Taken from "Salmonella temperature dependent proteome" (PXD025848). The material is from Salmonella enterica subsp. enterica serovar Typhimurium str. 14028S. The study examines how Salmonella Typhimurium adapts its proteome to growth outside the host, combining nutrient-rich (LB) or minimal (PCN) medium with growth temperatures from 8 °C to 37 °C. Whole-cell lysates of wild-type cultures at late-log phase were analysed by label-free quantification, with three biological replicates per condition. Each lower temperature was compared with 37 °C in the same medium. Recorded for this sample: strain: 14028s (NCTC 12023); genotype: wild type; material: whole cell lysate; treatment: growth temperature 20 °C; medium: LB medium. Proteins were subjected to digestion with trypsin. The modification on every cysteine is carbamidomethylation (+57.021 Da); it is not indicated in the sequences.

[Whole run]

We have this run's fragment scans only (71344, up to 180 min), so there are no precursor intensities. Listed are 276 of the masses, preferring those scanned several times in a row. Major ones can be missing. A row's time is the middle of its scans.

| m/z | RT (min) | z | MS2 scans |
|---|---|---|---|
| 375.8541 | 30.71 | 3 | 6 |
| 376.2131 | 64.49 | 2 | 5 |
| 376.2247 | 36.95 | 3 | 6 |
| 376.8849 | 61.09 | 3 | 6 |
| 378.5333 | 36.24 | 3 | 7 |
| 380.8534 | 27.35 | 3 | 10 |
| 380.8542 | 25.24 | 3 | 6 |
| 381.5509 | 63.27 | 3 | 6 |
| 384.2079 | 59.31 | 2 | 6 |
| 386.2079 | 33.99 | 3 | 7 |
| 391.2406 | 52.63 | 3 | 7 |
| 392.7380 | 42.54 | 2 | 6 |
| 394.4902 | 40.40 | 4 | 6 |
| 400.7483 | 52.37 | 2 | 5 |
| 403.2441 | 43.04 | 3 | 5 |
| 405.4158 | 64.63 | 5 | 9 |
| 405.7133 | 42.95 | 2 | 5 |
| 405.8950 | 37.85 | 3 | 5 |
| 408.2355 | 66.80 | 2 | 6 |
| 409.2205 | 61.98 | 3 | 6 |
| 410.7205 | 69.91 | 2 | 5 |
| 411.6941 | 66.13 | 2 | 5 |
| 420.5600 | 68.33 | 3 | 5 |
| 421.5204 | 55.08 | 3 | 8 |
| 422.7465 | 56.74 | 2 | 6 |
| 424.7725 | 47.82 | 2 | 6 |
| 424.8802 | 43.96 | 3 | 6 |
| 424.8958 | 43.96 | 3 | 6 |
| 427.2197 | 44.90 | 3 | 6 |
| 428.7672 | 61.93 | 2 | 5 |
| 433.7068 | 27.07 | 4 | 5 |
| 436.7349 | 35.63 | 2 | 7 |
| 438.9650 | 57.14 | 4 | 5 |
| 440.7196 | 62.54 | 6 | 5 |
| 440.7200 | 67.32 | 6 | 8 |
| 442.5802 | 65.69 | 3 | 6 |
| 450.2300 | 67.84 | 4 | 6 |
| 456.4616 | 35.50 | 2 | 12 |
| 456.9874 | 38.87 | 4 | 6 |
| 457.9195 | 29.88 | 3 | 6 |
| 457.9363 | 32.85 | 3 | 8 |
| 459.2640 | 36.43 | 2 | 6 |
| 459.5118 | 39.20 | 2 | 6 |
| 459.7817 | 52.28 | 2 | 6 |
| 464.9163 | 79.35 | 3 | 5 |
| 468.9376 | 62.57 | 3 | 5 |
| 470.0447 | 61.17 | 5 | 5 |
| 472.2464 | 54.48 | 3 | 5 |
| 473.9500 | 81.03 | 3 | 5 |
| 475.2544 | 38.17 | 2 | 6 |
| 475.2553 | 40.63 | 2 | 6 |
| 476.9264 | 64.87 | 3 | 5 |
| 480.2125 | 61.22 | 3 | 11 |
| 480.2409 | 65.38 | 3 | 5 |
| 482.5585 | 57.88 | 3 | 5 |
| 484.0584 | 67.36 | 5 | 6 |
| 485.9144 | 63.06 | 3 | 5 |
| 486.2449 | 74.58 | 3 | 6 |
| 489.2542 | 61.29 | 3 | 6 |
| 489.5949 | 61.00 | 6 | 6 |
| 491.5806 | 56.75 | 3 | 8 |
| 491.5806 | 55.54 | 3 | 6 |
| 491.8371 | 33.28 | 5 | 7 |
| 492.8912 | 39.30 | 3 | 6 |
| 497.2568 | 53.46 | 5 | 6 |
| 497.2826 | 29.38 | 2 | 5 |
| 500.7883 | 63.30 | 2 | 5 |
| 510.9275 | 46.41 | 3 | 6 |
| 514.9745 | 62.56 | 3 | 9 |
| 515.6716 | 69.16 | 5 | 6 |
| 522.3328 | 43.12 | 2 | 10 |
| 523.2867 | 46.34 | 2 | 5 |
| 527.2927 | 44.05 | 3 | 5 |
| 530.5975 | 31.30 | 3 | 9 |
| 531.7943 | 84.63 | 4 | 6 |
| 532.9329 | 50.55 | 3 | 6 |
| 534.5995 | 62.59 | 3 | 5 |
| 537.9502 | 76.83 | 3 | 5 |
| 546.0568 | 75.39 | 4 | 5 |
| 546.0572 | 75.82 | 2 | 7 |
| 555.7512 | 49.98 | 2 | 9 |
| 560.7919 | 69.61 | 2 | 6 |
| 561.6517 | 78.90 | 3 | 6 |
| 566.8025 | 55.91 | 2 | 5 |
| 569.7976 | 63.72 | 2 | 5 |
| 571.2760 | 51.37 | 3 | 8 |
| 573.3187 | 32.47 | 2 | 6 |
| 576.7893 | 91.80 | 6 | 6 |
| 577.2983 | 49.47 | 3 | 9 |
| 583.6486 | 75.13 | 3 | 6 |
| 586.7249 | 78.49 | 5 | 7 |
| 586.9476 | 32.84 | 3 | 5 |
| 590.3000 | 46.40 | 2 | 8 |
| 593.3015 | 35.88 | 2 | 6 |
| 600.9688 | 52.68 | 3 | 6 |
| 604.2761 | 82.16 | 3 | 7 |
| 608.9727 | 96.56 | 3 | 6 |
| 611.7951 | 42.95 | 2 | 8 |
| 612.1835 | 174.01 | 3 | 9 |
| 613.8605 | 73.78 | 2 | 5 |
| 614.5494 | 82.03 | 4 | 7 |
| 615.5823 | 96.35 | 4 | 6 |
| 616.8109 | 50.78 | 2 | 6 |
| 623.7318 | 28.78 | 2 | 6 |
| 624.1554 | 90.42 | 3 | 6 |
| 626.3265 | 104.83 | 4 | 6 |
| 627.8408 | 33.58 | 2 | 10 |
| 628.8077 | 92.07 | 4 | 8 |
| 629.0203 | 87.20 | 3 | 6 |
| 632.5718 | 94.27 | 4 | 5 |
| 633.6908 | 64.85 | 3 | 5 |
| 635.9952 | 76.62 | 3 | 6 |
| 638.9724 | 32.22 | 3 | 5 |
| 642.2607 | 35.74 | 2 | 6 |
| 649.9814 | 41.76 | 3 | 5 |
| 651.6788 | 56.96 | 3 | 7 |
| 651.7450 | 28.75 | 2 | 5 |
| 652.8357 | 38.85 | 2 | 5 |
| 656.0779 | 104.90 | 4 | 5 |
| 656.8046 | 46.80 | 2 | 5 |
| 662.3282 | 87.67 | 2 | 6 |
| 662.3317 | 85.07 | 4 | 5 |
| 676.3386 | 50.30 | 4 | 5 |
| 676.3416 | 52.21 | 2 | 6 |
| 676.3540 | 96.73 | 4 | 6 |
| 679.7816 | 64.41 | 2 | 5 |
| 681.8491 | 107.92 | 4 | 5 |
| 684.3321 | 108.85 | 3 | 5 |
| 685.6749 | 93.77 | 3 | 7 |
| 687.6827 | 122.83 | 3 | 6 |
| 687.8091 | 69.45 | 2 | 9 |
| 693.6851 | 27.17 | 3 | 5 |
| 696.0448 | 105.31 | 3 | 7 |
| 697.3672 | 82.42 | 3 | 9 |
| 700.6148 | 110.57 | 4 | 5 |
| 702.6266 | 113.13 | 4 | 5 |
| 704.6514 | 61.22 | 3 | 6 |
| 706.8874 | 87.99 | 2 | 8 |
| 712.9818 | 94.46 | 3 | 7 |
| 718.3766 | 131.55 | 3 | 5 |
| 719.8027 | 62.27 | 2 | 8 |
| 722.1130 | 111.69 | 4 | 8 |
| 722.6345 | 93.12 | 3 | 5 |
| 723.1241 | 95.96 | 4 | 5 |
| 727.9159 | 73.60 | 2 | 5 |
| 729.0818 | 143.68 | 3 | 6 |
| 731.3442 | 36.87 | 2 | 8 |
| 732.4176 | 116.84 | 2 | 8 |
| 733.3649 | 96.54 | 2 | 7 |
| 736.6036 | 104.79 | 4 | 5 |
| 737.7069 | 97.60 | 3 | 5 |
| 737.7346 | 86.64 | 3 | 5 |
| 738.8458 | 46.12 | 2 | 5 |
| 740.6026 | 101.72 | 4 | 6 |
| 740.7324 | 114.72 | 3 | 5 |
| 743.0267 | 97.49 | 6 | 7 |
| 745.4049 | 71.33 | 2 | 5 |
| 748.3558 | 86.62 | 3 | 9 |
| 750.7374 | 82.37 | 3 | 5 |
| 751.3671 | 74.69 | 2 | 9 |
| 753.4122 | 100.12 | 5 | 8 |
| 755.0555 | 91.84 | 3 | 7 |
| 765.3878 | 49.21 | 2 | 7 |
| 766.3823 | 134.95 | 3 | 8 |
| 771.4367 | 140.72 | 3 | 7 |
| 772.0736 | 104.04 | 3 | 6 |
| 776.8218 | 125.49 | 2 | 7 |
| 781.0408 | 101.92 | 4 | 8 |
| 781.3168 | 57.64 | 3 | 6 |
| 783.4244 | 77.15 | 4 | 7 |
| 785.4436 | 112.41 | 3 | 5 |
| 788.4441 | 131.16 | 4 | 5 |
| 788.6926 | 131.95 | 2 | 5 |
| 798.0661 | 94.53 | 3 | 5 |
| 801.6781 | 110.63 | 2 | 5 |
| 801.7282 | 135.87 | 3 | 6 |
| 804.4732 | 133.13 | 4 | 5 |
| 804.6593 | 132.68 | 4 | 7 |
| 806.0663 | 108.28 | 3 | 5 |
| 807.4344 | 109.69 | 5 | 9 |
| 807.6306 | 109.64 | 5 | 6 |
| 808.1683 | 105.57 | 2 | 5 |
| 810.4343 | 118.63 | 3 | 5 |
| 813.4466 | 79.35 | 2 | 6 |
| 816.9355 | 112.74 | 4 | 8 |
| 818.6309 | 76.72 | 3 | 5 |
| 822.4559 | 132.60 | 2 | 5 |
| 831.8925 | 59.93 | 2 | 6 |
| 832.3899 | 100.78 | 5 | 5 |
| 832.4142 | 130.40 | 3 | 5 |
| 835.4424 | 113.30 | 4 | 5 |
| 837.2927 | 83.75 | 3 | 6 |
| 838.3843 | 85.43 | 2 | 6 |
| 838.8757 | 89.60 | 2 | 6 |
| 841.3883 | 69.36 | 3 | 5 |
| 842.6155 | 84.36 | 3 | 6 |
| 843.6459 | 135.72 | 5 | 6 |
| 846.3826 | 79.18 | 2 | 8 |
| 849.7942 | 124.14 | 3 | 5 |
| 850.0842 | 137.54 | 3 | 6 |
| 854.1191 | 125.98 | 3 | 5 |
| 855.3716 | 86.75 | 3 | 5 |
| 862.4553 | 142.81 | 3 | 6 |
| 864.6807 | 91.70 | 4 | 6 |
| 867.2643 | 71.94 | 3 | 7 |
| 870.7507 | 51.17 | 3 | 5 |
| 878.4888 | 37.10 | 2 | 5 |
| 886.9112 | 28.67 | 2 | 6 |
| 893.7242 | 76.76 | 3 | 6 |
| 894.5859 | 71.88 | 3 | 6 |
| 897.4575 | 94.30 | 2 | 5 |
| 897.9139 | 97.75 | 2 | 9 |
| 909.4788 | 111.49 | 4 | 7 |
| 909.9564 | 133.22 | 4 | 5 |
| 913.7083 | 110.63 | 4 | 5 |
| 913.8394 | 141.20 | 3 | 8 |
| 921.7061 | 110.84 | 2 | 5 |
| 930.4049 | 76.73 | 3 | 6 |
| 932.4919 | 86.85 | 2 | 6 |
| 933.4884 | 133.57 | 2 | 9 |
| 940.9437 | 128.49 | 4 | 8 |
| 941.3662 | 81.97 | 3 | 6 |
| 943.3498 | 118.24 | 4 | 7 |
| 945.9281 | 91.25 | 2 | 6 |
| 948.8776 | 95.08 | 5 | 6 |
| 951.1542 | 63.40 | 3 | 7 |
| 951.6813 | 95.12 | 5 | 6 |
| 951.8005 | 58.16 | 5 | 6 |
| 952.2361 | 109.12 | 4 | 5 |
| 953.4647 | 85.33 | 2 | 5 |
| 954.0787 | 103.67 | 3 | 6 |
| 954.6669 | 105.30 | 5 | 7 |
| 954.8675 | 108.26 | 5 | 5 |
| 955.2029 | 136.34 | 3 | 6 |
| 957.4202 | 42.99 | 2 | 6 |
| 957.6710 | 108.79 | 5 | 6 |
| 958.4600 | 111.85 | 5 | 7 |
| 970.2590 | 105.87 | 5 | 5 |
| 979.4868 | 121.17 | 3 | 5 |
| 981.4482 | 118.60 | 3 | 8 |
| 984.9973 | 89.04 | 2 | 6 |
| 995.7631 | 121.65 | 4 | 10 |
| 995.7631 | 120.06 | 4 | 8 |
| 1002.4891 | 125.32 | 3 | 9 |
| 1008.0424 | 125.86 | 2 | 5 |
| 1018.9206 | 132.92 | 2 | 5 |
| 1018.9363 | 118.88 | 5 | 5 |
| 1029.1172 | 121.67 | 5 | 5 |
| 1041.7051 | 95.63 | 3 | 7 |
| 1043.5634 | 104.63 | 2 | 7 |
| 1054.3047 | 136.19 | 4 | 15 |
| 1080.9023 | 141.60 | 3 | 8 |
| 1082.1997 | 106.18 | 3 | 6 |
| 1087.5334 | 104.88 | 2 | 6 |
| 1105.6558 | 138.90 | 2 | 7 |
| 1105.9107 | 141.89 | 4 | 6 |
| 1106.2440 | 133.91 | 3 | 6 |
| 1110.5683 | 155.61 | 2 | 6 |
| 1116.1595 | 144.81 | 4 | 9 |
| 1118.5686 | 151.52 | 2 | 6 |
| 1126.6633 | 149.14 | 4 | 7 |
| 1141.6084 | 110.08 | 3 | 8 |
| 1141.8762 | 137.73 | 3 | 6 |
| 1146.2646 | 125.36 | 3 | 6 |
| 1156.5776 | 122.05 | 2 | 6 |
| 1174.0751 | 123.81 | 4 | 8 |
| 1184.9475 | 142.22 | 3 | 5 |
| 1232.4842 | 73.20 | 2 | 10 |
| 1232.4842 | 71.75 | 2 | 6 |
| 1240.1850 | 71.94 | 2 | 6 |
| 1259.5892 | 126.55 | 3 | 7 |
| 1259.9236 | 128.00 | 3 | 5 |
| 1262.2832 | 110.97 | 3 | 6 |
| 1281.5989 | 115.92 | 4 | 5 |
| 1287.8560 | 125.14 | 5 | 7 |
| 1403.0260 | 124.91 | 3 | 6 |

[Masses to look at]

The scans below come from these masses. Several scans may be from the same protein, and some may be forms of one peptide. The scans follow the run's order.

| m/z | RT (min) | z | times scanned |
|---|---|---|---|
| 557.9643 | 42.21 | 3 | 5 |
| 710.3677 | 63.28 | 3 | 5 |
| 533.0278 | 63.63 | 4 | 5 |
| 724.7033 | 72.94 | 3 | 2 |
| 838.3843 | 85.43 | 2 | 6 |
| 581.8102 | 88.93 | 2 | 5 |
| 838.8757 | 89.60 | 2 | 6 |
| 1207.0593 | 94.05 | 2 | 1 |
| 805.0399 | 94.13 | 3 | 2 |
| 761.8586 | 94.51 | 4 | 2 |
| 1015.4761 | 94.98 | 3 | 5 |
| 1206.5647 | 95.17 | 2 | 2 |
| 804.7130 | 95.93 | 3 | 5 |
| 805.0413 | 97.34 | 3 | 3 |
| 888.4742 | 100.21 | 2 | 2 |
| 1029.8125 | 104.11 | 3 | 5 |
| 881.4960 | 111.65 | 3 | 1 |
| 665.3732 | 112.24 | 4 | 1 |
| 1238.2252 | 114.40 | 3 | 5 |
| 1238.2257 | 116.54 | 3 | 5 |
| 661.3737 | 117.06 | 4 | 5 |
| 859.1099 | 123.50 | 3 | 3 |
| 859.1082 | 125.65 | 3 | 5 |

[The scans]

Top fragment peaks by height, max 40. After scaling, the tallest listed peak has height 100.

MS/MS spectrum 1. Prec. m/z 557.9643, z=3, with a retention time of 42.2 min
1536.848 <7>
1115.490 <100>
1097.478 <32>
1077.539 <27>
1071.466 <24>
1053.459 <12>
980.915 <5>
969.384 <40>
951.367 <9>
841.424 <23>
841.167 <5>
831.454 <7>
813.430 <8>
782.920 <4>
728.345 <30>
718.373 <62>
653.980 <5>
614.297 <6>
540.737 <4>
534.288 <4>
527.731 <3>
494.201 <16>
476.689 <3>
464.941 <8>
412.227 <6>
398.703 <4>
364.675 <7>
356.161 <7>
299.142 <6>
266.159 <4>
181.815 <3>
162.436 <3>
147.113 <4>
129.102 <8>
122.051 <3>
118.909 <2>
Call: GGRGASQNIIPSSTGAAK, 0.90
Protein: Glyceraldehyde-3-phosphate dehydrogenase (gapA, P0A1P0)
Assignments:
m/z 718.373: y8
m/z 728.345: b8
m/z 841.424: b9
m/z 129.102: y1-H2O
m/z 813.430: a9
m/z 356.161: b8-NH3++
m/z 831.454: y9
m/z 364.675: b8++
m/z 614.297: b7
m/z 299.142: b7-NH3++
m/z 534.288: y6
m/z 147.113: y1

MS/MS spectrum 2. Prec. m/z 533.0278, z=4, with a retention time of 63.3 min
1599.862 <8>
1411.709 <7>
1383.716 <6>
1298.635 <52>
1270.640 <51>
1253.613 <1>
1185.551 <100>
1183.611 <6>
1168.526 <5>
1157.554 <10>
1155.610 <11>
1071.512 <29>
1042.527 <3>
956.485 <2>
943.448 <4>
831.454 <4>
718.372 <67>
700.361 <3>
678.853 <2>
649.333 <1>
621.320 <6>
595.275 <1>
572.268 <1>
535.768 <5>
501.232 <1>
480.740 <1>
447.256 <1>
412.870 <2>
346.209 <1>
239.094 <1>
Against scan 1, the neutral mass is about 457.21 Da heavier. Recurring here: that scan's y8 and y9. Shifted by that mass: that scan's b7 to 1071.512 (b10 here), b8 to 1185.551 (b11 here), b9 to 1298.635 (b12 here).
Call: DWRGGRGASQNIIPSSTGAAK, 0.99
Protein: Glyceraldehyde-3-phosphate dehydrogenase (gapA, P0A1P0)
Assignments:
m/z 1185.551: b11
m/z 718.372: y8
m/z 1298.635: b12
m/z 1270.640: a12
m/z 1071.512: b10
m/z 1157.554: a11
m/z 1411.709: b13
m/z 1383.716: y15-H2O
m/z 621.320: y7
m/z 1168.526: b11-NH3
m/z 943.448: b9
m/z 831.454: y9
m/z 700.361: y8-H2O
m/z 956.485: b19++
m/z 447.256: y5
m/z 501.232: int. PSSTGA
m/z 346.209: y4

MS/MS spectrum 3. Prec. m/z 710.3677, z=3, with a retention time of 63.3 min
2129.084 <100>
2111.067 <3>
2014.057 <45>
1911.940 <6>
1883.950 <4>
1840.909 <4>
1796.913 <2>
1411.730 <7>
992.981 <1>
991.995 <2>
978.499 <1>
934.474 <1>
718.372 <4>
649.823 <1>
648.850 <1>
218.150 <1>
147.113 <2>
Call: DWRGGRGASQNIIPSSTGAAK, 0.90
Protein: Glyceraldehyde-3-phosphate dehydrogenase (gapA, P0A1P0)
Assignments:
m/z 2129.084: precursor
m/z 2014.057: y20
m/z 1411.730: b13
m/z 1911.940: b19
m/z 1840.909: b18
m/z 1883.950: a19
m/z 718.372: y8
m/z 147.113: y1
m/z 991.995: b20++
m/z 649.823: b12++
m/z 218.150: y2

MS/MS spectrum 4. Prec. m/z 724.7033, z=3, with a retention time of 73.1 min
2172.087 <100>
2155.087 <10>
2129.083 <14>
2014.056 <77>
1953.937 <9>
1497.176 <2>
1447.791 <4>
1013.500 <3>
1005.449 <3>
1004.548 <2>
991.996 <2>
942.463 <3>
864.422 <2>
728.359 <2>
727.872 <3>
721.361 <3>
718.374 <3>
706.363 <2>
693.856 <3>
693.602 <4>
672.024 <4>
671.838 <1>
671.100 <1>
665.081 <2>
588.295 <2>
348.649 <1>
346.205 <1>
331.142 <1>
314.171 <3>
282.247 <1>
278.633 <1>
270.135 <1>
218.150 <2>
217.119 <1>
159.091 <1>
Call: no reliable match

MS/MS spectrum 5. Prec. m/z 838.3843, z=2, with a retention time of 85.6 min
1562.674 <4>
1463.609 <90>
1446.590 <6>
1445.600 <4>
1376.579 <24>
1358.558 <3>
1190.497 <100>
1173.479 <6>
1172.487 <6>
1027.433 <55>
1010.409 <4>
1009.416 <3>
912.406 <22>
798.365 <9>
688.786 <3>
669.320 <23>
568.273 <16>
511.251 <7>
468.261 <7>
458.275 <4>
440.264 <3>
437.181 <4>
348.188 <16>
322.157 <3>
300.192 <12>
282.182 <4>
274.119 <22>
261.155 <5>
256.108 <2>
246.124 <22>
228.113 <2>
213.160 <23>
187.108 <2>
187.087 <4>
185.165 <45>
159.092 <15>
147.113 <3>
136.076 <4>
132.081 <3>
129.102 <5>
Call: LVSWYDNETGYSNK, 0.99
Protein: Glyceraldehyde-3-phosphate dehydrogenase (gapA, P0A1P0)
Assignments:
m/z 1190.497: y10
m/z 1463.609: y12
m/z 1027.433: y9
m/z 185.165: a2
m/z 1376.579: y11
m/z 213.160: b2
m/z 669.320: y6
m/z 912.406: y8
m/z 274.119: int. SW
m/z 246.124: int. SW-CO
m/z 568.273: y5
m/z 348.188: y3
m/z 159.092: W immonium
m/z 300.192: b3
m/z 798.365: y7
m/z 511.251: y4
m/z 468.261: b4-H2O
m/z 1446.590: y12-NH3
m/z 1173.479: y10-NH3
m/z 1172.487: y10-H2O
m/z 261.155: y2
m/z 129.102: y1-H2O
m/z 1010.409: y9-NH3
m/z 1562.674: y13
m/z 1445.600: y12-H2O
m/z 437.181: int. SWY
m/z 136.076: Y immonium
m/z 282.182: b3-H2O
m/z 1009.416: y9-H2O
m/z 147.113: y1
m/z 688.786: y11++
m/z 1358.558: y11-H2O
m/z 256.108: int. SW-H2O
m/z 187.108: int. VS

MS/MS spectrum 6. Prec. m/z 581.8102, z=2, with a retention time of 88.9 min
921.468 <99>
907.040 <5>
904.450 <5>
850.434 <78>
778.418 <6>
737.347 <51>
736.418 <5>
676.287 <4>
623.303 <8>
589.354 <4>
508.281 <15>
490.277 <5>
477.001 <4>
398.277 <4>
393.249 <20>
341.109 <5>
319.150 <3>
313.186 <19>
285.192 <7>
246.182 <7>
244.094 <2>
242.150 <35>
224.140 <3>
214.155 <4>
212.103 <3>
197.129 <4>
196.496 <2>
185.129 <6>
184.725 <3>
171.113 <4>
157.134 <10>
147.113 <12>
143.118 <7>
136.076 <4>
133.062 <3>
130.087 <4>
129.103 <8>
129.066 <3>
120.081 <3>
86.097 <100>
Call: AGIALNDN(deam)FVK, 0.99
Protein: Glyceraldehyde-3-phosphate dehydrogenase (gapA, P0A1P0)
Assignments:
m/z 86.097: L/I immonium
m/z 921.468: y8
m/z 850.434: y7
m/z 737.347: y6
m/z 242.150: b3
m/z 393.249: y3
m/z 313.186: b4
m/z 508.281: y4
m/z 147.113: y1
m/z 157.134: int. IA-CO
m/z 129.103: y1-H2O
m/z 623.303: y5
m/z 246.182: y2
m/z 143.118: int. GI-CO
m/z 285.192: a4
m/z 185.129: int. IA
m/z 904.450: y8-NH3
m/z 171.113: int. GI
m/z 214.155: a3
m/z 130.087: y1-NH3
m/z 120.081: F immonium
m/z 129.066: b2
m/z 224.140: b3-H2O

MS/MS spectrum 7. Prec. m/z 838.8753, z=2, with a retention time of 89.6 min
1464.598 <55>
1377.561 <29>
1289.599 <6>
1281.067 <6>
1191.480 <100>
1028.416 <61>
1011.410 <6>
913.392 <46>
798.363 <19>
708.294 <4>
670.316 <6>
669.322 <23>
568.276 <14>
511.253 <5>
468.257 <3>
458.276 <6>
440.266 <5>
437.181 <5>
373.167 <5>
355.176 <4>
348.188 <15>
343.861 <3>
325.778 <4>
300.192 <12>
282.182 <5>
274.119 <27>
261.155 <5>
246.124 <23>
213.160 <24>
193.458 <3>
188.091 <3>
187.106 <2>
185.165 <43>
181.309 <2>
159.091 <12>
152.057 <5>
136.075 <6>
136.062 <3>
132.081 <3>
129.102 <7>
Compared with scan 5, the neutral mass is about 0.98 Da heavier. The peaks in common include scan 5's b2, b3, y2, y3, y4, y5, y6 and y7. Shifted by that mass: scan 5's y8 to 913.392, y9 to 1028.416, y10 to 1191.480, y11 to 1377.561, y12 to 1464.598.
Call: LVSWYDN(deam)ETGYSNK, 0.99
Protein: Glyceraldehyde-3-phosphate dehydrogenase (gapA, P0A1P0)
Assignments:
m/z 1191.480: y10
m/z 1028.416: y9
m/z 1464.598: y12
m/z 913.392: y8
m/z 185.165: a2
m/z 1377.561: y11
m/z 274.119: int. SW
m/z 213.160: b2
m/z 669.322: y6
m/z 246.124: int. SW-CO
m/z 798.363: y7
m/z 348.188: y3
m/z 568.276: y5
m/z 159.091: W immonium
m/z 300.192: b3
m/z 129.102: y1-H2O
m/z 136.075: Y immonium
m/z 511.253: y4
m/z 437.181: int. SWY
m/z 261.155: y2
m/z 282.182: b3-H2O
m/z 468.257: b4-H2O
m/z 187.106: int. VS

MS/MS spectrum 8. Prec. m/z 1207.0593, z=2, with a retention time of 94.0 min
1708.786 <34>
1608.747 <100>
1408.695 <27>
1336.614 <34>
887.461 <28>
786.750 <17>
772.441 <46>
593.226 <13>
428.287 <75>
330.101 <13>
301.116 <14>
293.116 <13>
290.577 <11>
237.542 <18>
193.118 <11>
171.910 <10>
Call: YEGQDIVSNASCTTN(deam)CLAPLAK, 0.90
Protein: Glyceraldehyde-3-phosphate dehydrogenase (gapA, P0A1P0)
Assignments:
m/z 1608.747: y15
m/z 428.287: y4
m/z 772.441: y7
m/z 1336.614: y12
m/z 887.461: y8
m/z 301.116: int. GQD
m/z 293.116: b2
m/z 593.226: b5

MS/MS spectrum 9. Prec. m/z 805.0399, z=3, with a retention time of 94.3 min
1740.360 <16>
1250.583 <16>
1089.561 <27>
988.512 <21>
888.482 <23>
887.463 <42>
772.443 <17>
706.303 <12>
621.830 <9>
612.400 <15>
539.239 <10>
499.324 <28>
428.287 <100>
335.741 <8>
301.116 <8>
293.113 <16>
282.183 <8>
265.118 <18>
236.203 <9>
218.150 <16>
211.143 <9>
The same neutral mass as scan 8, at another charge and at about the same time. Recurring here: scan 8's b2, y4, y7 and y8.
Call: YEGQDIVSNASCTTN(deam)CLAPLAK, 0.90
Protein: Glyceraldehyde-3-phosphate dehydrogenase (gapA, P0A1P0)
Assignments:
m/z 428.287: y4
m/z 887.463: y8
m/z 499.324: y5
m/z 1089.561: y10
m/z 988.512: y9
m/z 265.118: a2
m/z 772.443: y7
m/z 218.150: y2
m/z 293.113: b2
m/z 706.303: b6
m/z 211.143: int. PL
m/z 301.116: int. GQD
m/z 282.183: int. LAP

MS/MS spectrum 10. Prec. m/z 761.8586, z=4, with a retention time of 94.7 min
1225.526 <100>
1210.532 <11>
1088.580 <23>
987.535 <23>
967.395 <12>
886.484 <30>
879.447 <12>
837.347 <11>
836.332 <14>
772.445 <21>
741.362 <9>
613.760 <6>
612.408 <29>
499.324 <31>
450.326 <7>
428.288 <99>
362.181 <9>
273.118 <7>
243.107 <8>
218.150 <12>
Against scan 9, this peptide measures about 631.31 Da heavier. Recurring here: that scan's y2, y4, y5 and y7.
Call: GANFDKYEGQDIVSNASCTTNCLAPLAK, 0.90
Protein: Glyceraldehyde-3-phosphate dehydrogenase (gapA, P0A1P0)
Assignments:
m/z 1225.526: b11
m/z 428.288: y4
m/z 499.324: y5
m/z 886.484: y8
m/z 612.408: y6
m/z 1088.580: y10
m/z 987.535: y9
m/z 772.445: y7
m/z 218.150: y2
m/z 243.107: b3
m/z 273.118: int. SNA

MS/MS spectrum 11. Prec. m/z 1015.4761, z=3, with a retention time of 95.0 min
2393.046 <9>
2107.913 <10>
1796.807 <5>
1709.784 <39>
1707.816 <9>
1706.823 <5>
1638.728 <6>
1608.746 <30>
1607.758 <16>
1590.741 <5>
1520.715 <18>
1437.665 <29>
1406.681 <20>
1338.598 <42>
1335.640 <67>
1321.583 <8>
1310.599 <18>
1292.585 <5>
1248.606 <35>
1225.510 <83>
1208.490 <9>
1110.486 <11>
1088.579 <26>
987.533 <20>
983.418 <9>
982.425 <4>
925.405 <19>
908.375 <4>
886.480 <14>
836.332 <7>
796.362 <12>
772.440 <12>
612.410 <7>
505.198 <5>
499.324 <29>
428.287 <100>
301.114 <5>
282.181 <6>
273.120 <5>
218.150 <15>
The same neutral mass as scan 10, at another charge and at about the same time. Recurring here: that scan's y2, y4, y5, y6, y7, y8, y9 and y10.
Call: GANFDKYEGQDIVSNASCTTNCLAPLAK, 0.99
Protein: Glyceraldehyde-3-phosphate dehydrogenase (gapA, P0A1P0)
Assignments:
m/z 428.287: y4
m/z 1225.510: b11
m/z 1335.640: y12
m/z 1338.598: b12
m/z 1709.784: b16
m/z 1248.606: y11
m/z 1437.665: b13
m/z 499.324: y5
m/z 1088.579: y10
m/z 1406.681: y13
m/z 987.533: y9
m/z 925.405: b8
m/z 1310.599: a12
m/z 1520.715: y14
m/z 1607.758: y15
m/z 218.150: y2
m/z 886.480: y8
m/z 796.362: b7
m/z 772.440: y7
m/z 1110.486: b10
m/z 1208.490: b11-NH3
m/z 1707.816: y16 isotope
m/z 1321.583: b12-NH3
m/z 612.410: y6
m/z 1638.728: b15
m/z 282.181: int. LAP
m/z 1706.823: y16
m/z 273.120: int. SNA
m/z 301.114: int. GQD
m/z 1796.807: b17
m/z 1590.741: y15-NH3
m/z 908.375: b8-NH3
m/z 982.425: b9

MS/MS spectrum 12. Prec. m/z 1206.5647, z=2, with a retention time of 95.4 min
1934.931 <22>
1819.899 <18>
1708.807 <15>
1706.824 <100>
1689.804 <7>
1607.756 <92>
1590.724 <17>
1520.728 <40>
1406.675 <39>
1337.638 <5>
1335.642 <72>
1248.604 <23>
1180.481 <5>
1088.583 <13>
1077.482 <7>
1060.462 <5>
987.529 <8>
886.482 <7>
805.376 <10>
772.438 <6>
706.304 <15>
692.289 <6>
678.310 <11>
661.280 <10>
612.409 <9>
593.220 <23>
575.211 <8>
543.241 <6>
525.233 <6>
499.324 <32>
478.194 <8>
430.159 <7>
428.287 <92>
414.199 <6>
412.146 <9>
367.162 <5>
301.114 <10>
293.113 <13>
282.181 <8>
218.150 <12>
Against scan 9, the neutral mass is about 0.98 Da lighter. Recurring here: scan 9's b2, b6, y2, y4, y5 and y7. Moved by the same mass: scan 9's y8 to 886.482, y9 to 987.529, y10 to 1088.583.
Call: YEGQDIVSNASCTTNCLAPLAK, 0.99
Protein: Glyceraldehyde-3-phosphate dehydrogenase (gapA, P0A1P0)
Assignments:
m/z 1706.824: y16
m/z 1607.756: y15
m/z 428.287: y4
m/z 1335.642: y12
m/z 1520.728: y14
m/z 1406.675: y13
m/z 499.324: y5
m/z 1248.604: y11
m/z 593.220: b5
m/z 1934.931: y18
m/z 1819.899: y17
m/z 1590.724: y15-NH3
m/z 706.304: b6
m/z 1088.583: y10
m/z 293.113: b2
m/z 218.150: y2
m/z 678.310: a6
m/z 805.376: b7
m/z 301.114: int. GQD
m/z 612.409: y6
m/z 575.211: b5-H2O
m/z 478.194: b4
m/z 987.529: y9
m/z 282.181: int. LAP
m/z 1077.482: b10
m/z 430.159: int. EGQD
m/z 1689.804: y16-NH3
m/z 886.482: y8
m/z 772.438: y7
m/z 414.199: int. GQDI
m/z 1060.462: b10-NH3

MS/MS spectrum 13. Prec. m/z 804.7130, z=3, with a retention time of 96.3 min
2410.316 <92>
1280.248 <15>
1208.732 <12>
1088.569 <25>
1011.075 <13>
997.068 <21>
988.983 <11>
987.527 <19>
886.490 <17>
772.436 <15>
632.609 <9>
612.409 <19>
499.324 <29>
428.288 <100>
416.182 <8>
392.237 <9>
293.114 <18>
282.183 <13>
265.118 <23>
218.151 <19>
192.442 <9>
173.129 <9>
Same neutral mass as scan 12, at another charge. Recurring here: that scan's y2, y4, y5, y6, y7, y8, y9 and y10.
Call: YEGQDIVSNASCTTNCLAPLAK, 0.90
Protein: Glyceraldehyde-3-phosphate dehydrogenase (gapA, P0A1P0)
Assignments:
m/z 428.288: y4
m/z 499.324: y5
m/z 1088.569: y10
m/z 265.118: a2
m/z 987.527: y9
m/z 612.409: y6
m/z 218.151: y2
m/z 293.114: b2
m/z 886.490: y8
m/z 772.436: y7
m/z 282.183: int. LAP

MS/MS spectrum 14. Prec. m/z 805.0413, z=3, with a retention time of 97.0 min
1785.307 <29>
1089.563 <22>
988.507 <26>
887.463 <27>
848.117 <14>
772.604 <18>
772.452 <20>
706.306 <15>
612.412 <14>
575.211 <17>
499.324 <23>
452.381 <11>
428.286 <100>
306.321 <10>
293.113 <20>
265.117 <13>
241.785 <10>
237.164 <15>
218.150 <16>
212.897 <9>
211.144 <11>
Same neutral mass as scan 8, in a different charge state, but 3 min later. Shared peaks include that scan's b2, y4, y7 and y8.
Call: YEGQDIVSNASCTTN(deam)CLAPLAK, 0.90
Protein: Glyceraldehyde-3-phosphate dehydrogenase (gapA, P0A1P0)
Assignments:
m/z 428.286: y4
m/z 887.463: y8
m/z 988.507: y9
m/z 499.324: y5
m/z 1089.563: y10
m/z 293.113: b2
m/z 772.452: y7
m/z 575.211: b5-H2O
m/z 218.150: y2
m/z 706.306: b6
m/z 612.412: y6
m/z 265.117: a2
m/z 211.144: int. PL

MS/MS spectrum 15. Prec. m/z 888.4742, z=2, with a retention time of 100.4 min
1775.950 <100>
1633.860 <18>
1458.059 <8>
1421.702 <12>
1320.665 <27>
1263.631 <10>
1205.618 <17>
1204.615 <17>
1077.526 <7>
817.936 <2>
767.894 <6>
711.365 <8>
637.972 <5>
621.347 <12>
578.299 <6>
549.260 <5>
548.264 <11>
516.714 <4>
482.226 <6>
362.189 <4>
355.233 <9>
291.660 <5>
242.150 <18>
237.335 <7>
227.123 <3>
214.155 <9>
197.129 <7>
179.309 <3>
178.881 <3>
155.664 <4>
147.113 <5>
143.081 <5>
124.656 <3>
Call: (carb)-VVLTGPSKDNTPMFVK, 0.35
Protein: Glyceraldehyde-3-phosphate dehydrogenase (gapA, P0A1P0), if the peptide is right
Assignments:
m/z 1320.665: y12
m/z 1633.860: y15
m/z 242.150: b2
m/z 1421.702: y13
m/z 621.347: y5
m/z 1263.631: y11
m/z 214.155: a2
m/z 355.233: b3
m/z 711.365: y13++
m/z 767.894: y14++
m/z 578.299: b11++
m/z 147.113: y1
m/z 143.081: b1

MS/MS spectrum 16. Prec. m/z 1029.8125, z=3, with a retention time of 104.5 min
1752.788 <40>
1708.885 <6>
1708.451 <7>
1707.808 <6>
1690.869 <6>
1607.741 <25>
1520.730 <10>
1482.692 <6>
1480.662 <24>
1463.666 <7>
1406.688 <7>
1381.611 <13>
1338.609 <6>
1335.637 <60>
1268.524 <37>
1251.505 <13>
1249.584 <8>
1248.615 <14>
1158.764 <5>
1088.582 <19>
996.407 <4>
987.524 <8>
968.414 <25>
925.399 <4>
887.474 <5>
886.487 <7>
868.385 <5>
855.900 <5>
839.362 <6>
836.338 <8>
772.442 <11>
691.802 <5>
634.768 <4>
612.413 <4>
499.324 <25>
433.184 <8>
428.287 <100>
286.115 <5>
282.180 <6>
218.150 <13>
Relative to scan 11, this peptide measures about 43.01 Da heavier. Recurring here: scan 11's y8, y9, y10, y11, y12, y13, y14 and y15. Shifted by that mass: scan 11's b7 to 839.362, b8 to 968.414, b11 to 1268.524, b12 to 1381.611, b13 to 1480.662.
Call: (carb)-GANFDKYEGQDIVSNASCTTNCLAPLAK, 0.75
Protein: Glyceraldehyde-3-phosphate dehydrogenase (gapA, P0A1P0), if the peptide is right
Assignments:
m/z 428.287: y4
m/z 1335.637: y12
m/z 1752.788: b16
m/z 1268.524: b11
m/z 968.414: b8
m/z 499.324: y5
m/z 1607.741: y15
m/z 1480.662: b13
m/z 1088.582: y10
m/z 1248.615: y11
m/z 1251.505: b11-NH3
m/z 1381.611: b12
m/z 218.150: y2
m/z 772.442: y7
m/z 1520.730: y14
m/z 433.184: b4
m/z 987.524: y9
m/z 1406.688: y13
m/z 886.487: y8
m/z 1463.666: b13-NH3
m/z 282.180: int. LAP
m/z 839.362: b7
m/z 286.115: b3
m/z 868.385: b16-NH3++
m/z 634.768: b11++
m/z 612.413: y6

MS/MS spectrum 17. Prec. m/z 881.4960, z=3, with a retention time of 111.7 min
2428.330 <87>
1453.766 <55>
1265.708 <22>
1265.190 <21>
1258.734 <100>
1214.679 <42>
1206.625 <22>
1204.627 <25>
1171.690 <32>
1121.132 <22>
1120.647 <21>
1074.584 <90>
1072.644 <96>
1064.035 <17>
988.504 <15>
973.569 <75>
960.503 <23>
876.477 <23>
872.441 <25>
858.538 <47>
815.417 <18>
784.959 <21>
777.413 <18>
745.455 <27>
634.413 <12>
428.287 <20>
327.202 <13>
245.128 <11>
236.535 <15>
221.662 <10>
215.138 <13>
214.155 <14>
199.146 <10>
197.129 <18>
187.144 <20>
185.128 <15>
Call: LTGMAFRVPTPNVSVVDLTVRLEK, 0.99
Protein: Glyceraldehyde-3-phosphate dehydrogenase (gapA, P0A1P0)
Assignments:
m/z 1258.734: y11
m/z 1072.644: y9
m/z 1074.584: b10
m/z 2428.330: y22
m/z 973.569: y8
m/z 1453.766: b14-H2O
m/z 858.538: y7
m/z 1214.679: y22++
m/z 1171.690: y10
m/z 745.455: y6
m/z 876.477: b8
m/z 784.959: y14++
m/z 1265.190: y23++
m/z 1120.647: y20++
m/z 187.144: a2
m/z 777.413: b7
m/z 197.129: b2-H2O
m/z 215.138: b2
m/z 199.146: int. VV

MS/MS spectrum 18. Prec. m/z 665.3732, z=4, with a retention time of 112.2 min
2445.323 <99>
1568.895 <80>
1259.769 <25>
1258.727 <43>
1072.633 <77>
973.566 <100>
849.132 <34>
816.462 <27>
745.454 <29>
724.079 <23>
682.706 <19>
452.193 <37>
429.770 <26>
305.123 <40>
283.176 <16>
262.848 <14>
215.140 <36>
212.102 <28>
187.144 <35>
Relative to scan 17, the neutral mass is about 16.00 Da heavier. Shared peaks include scan 17's b2, y6, y8, y9 and y11.
Call: LTGM(ox)AFRVPTPNVSVVDLTVRLEK, 0.90
Protein: Glyceraldehyde-3-phosphate dehydrogenase (gapA, P0A1P0)
Assignments:
m/z 973.566: y8
m/z 1568.895: y14
m/z 1072.633: y9
m/z 1258.727: y11
m/z 215.140: b2
m/z 187.144: a2
m/z 849.132: y23+++
m/z 745.454: y6
m/z 212.102: int. PN
m/z 429.770: y7++

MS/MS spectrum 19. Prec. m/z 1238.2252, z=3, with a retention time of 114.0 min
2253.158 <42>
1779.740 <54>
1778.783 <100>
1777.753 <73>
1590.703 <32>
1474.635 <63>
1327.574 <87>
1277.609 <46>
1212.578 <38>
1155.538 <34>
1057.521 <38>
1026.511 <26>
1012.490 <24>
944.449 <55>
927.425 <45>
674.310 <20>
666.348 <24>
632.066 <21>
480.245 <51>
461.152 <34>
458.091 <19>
Call: AAAEGEMKGVLGYTEDDVVSTDFN(deam)GEVCTSVFDAK, 0.85
Protein: Glyceraldehyde-3-phosphate dehydrogenase (gapA, P0A1P0)
Assignments:
m/z 1327.574: y12
m/z 1777.753: y16
m/z 1474.635: y13
m/z 944.449: b10
m/z 480.245: y4
m/z 1277.609: b13
m/z 927.425: y8
m/z 1212.578: y11
m/z 1057.521: b11
m/z 461.152: int. TEDD
m/z 1155.538: y10
m/z 1026.511: y9
m/z 666.348: y6

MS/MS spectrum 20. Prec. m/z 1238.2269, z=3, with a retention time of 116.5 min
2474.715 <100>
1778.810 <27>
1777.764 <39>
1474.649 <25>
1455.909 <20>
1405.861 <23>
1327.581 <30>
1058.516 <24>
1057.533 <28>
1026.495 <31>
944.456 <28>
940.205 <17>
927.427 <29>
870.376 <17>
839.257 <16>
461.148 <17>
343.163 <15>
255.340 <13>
Same precursor as scan 19, but 2 min later. Shared peaks include that scan's b10, b11, y8, y9, y12, y13 and y16.
Call: AAAEGEMKGVLGYTEDDVVSTDFN(deam)GEVCTSVFDAK, 0.55
Protein: Glyceraldehyde-3-phosphate dehydrogenase (gapA, P0A1P0), if the peptide is right
Assignments:
m/z 1777.764: y16
m/z 1026.495: y9
m/z 1327.581: y12
m/z 927.427: y8
m/z 1057.533: b11
m/z 944.456: b10
m/z 1474.649: y13
m/z 343.163: b4

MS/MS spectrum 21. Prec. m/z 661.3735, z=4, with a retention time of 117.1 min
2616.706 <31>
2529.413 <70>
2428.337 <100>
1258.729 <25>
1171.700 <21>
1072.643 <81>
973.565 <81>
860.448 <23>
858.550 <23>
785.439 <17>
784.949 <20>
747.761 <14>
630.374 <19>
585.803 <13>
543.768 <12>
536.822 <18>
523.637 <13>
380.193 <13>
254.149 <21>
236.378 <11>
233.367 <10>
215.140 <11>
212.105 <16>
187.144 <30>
Same neutral mass as scan 17, in a different charge state, but 5 min later. Recurring here: scan 17's b2, y7, y8, y9, y10, y11, y14++ and y22.
Call: LTGMAFRVPTPNVSVVDLTVRLEK, 0.90
Protein: Glyceraldehyde-3-phosphate dehydrogenase (gapA, P0A1P0)
Assignments:
m/z 2428.337: y22
m/z 973.565: y8
m/z 1072.643: y9
m/z 2529.413: y23
m/z 187.144: a2
m/z 1258.729: y11
m/z 858.550: y7
m/z 1171.700: y10
m/z 254.149: b3-H2O
m/z 784.949: y14++
m/z 536.822: y9++
m/z 212.105: int. PN
m/z 523.637: y14+++
m/z 215.140: b2

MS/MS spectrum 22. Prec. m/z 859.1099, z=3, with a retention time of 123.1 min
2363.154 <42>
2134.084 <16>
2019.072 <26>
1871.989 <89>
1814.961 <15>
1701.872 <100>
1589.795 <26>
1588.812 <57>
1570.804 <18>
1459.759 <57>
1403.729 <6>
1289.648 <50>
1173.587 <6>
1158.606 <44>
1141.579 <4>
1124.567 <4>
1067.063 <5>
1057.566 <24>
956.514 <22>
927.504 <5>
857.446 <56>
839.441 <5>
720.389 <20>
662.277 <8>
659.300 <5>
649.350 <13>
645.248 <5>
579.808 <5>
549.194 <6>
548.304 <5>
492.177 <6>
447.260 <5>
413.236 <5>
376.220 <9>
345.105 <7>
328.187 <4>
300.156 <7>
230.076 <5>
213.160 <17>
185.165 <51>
Call: VIN(deam)DNFGIIEGLMTTVHATTATQK, 0.95
Protein: Glyceraldehyde-3-phosphate dehydrogenase (gapA, P0A1P0)
Assignments:
m/z 1701.872: y16
m/z 1871.989: y18
m/z 1459.759: y14
m/z 1588.812: y15
m/z 857.446: y8
m/z 185.165: a2
m/z 1289.648: y12
m/z 1158.606: y11
m/z 2363.154: y22
m/z 2019.072: y19
m/z 1057.566: y10
m/z 956.514: y9
m/z 720.389: y7
m/z 1570.804: y15-H2O
m/z 213.160: b2
m/z 1814.961: y17
m/z 649.350: y6
m/z 376.220: y3
m/z 345.105: int. N(deam)DN
m/z 300.156: int. IEG
m/z 1173.587: b11
m/z 927.504: y18-H2O++
m/z 548.304: y5
m/z 1067.063: y20++
m/z 447.260: y4
m/z 579.808: y11++
m/z 230.076: int. DN
m/z 839.441: y8-H2O
m/z 1124.567: y21++
m/z 328.187: b3
m/z 1141.579: y11-NH3

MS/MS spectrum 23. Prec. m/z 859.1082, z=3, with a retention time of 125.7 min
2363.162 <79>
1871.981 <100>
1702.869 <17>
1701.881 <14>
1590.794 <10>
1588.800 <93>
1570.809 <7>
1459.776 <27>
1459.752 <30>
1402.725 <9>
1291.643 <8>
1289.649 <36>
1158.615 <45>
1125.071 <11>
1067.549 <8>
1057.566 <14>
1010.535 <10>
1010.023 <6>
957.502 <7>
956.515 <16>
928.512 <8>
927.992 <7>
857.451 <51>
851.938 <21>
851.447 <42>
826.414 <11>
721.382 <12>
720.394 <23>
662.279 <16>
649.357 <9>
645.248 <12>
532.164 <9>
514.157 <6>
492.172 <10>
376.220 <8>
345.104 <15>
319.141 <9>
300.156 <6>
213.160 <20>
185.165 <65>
The same precursor as scan 22, but 3 min later. A modification may sit on another residue here, which would move the fragments between the two sites. Shared peaks include that scan's y10, y11, y12, y14, y15, y16, y18 and y22.
Call: VINDN(deam)FGIIEGLMTTVHATTATQK, 0.85; or VIN(deam)DNFGIIEGLMTTVHATTATQK, 0.10
The doubt is over which residue is modified.
Protein: Glyceraldehyde-3-phosphate dehydrogenase (gapA, P0A1P0)
Assignments under the best match:
m/z 1871.981: y18
m/z 1588.800: y15
m/z 2363.162: y22
m/z 185.165: a2
m/z 857.451: y8
m/z 1158.615: y11
m/z 851.447: y16++
m/z 1289.649: y12
m/z 1459.752: y14
m/z 720.394: y7
m/z 213.160: b2
m/z 956.515: y9
m/z 345.104: int. NDN(deam)
m/z 1701.881: y16
m/z 1057.566: y10
m/z 721.382: y14-H2O++
m/z 1125.071: y21++
m/z 492.172: int. NDN(deam)F
m/z 1402.725: y13
m/z 649.357: y6
m/z 1067.549: y20++
m/z 376.220: y3
m/z 927.992: y18-NH3++
m/z 1570.809: y15-H2O
m/z 300.156: int. IEG
m/z 1010.023: y19++

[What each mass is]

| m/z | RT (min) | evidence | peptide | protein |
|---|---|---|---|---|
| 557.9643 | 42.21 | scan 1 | GGRGASQNIIPSSTGAAK | gapA |
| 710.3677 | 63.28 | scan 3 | DWRGGRGASQNIIPSSTGAAK | gapA |
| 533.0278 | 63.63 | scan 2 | DWRGGRGASQNIIPSSTGAAK | gapA |
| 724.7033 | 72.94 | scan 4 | not assigned | - |
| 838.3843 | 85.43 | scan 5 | LVSWYDNETGYSNK | gapA |
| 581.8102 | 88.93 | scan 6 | AGIALNDN(deam)FVK | gapA |
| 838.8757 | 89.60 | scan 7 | LVSWYDN(deam)ETGYSNK | gapA |
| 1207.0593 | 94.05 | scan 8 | YEGQDIVSNASCTTN(deam)CLAPLAK | gapA |
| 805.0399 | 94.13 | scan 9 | YEGQDIVSNASCTTN(deam)CLAPLAK | gapA |
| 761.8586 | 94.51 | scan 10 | GANFDKYEGQDIVSNASCTTNCLAPLAK | gapA |
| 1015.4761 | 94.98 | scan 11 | GANFDKYEGQDIVSNASCTTNCLAPLAK | gapA |
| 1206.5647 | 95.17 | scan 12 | YEGQDIVSNASCTTNCLAPLAK | gapA |
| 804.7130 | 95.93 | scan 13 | YEGQDIVSNASCTTNCLAPLAK | gapA |
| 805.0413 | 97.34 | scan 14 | YEGQDIVSNASCTTN(deam)CLAPLAK | gapA |
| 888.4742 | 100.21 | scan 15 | (carb)-VVLTGPSKDNTPMFVK (only a guess) | gapA, if the peptide is right |
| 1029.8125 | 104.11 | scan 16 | (carb)-GANFDKYEGQDIVSNASCTTNCLAPLAK (uncertain) | gapA, if the peptide is right |
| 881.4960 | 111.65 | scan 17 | LTGMAFRVPTPNVSVVDLTVRLEK | gapA |
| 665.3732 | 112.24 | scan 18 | LTGM(ox)AFRVPTPNVSVVDLTVRLEK | gapA |
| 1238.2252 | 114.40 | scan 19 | AAAEGEMKGVLGYTEDDVVSTDFN(deam)GEVCTSVFDAK | gapA |
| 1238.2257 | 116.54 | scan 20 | AAAEGEMKGVLGYTEDDVVSTDFN(deam)GEVCTSVFDAK (uncertain) | gapA, if the peptide is right |
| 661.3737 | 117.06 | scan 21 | LTGMAFRVPTPNVSVVDLTVRLEK | gapA |
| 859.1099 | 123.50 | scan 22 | VIN(deam)DNFGIIEGLMTTVHATTATQK | gapA |
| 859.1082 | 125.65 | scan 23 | VINDN(deam)FGIIEGLMTTVHATTATQK (site uncertain) | gapA |

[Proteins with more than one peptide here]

- Scans 1, 2, 3, 5, 6, 7, 8, 9, 10, 11, 12, 13, 14, 17, 18, 19, 21, 22 and 23: 9 peptides of Glyceraldehyde-3-phosphate dehydrogenase (gapA, P0A1P0). These scans cover residues 133-184, 193-213, 226-249 and 262-321 of its 331 residues. Scans 15, 16 and 20 may belong here too.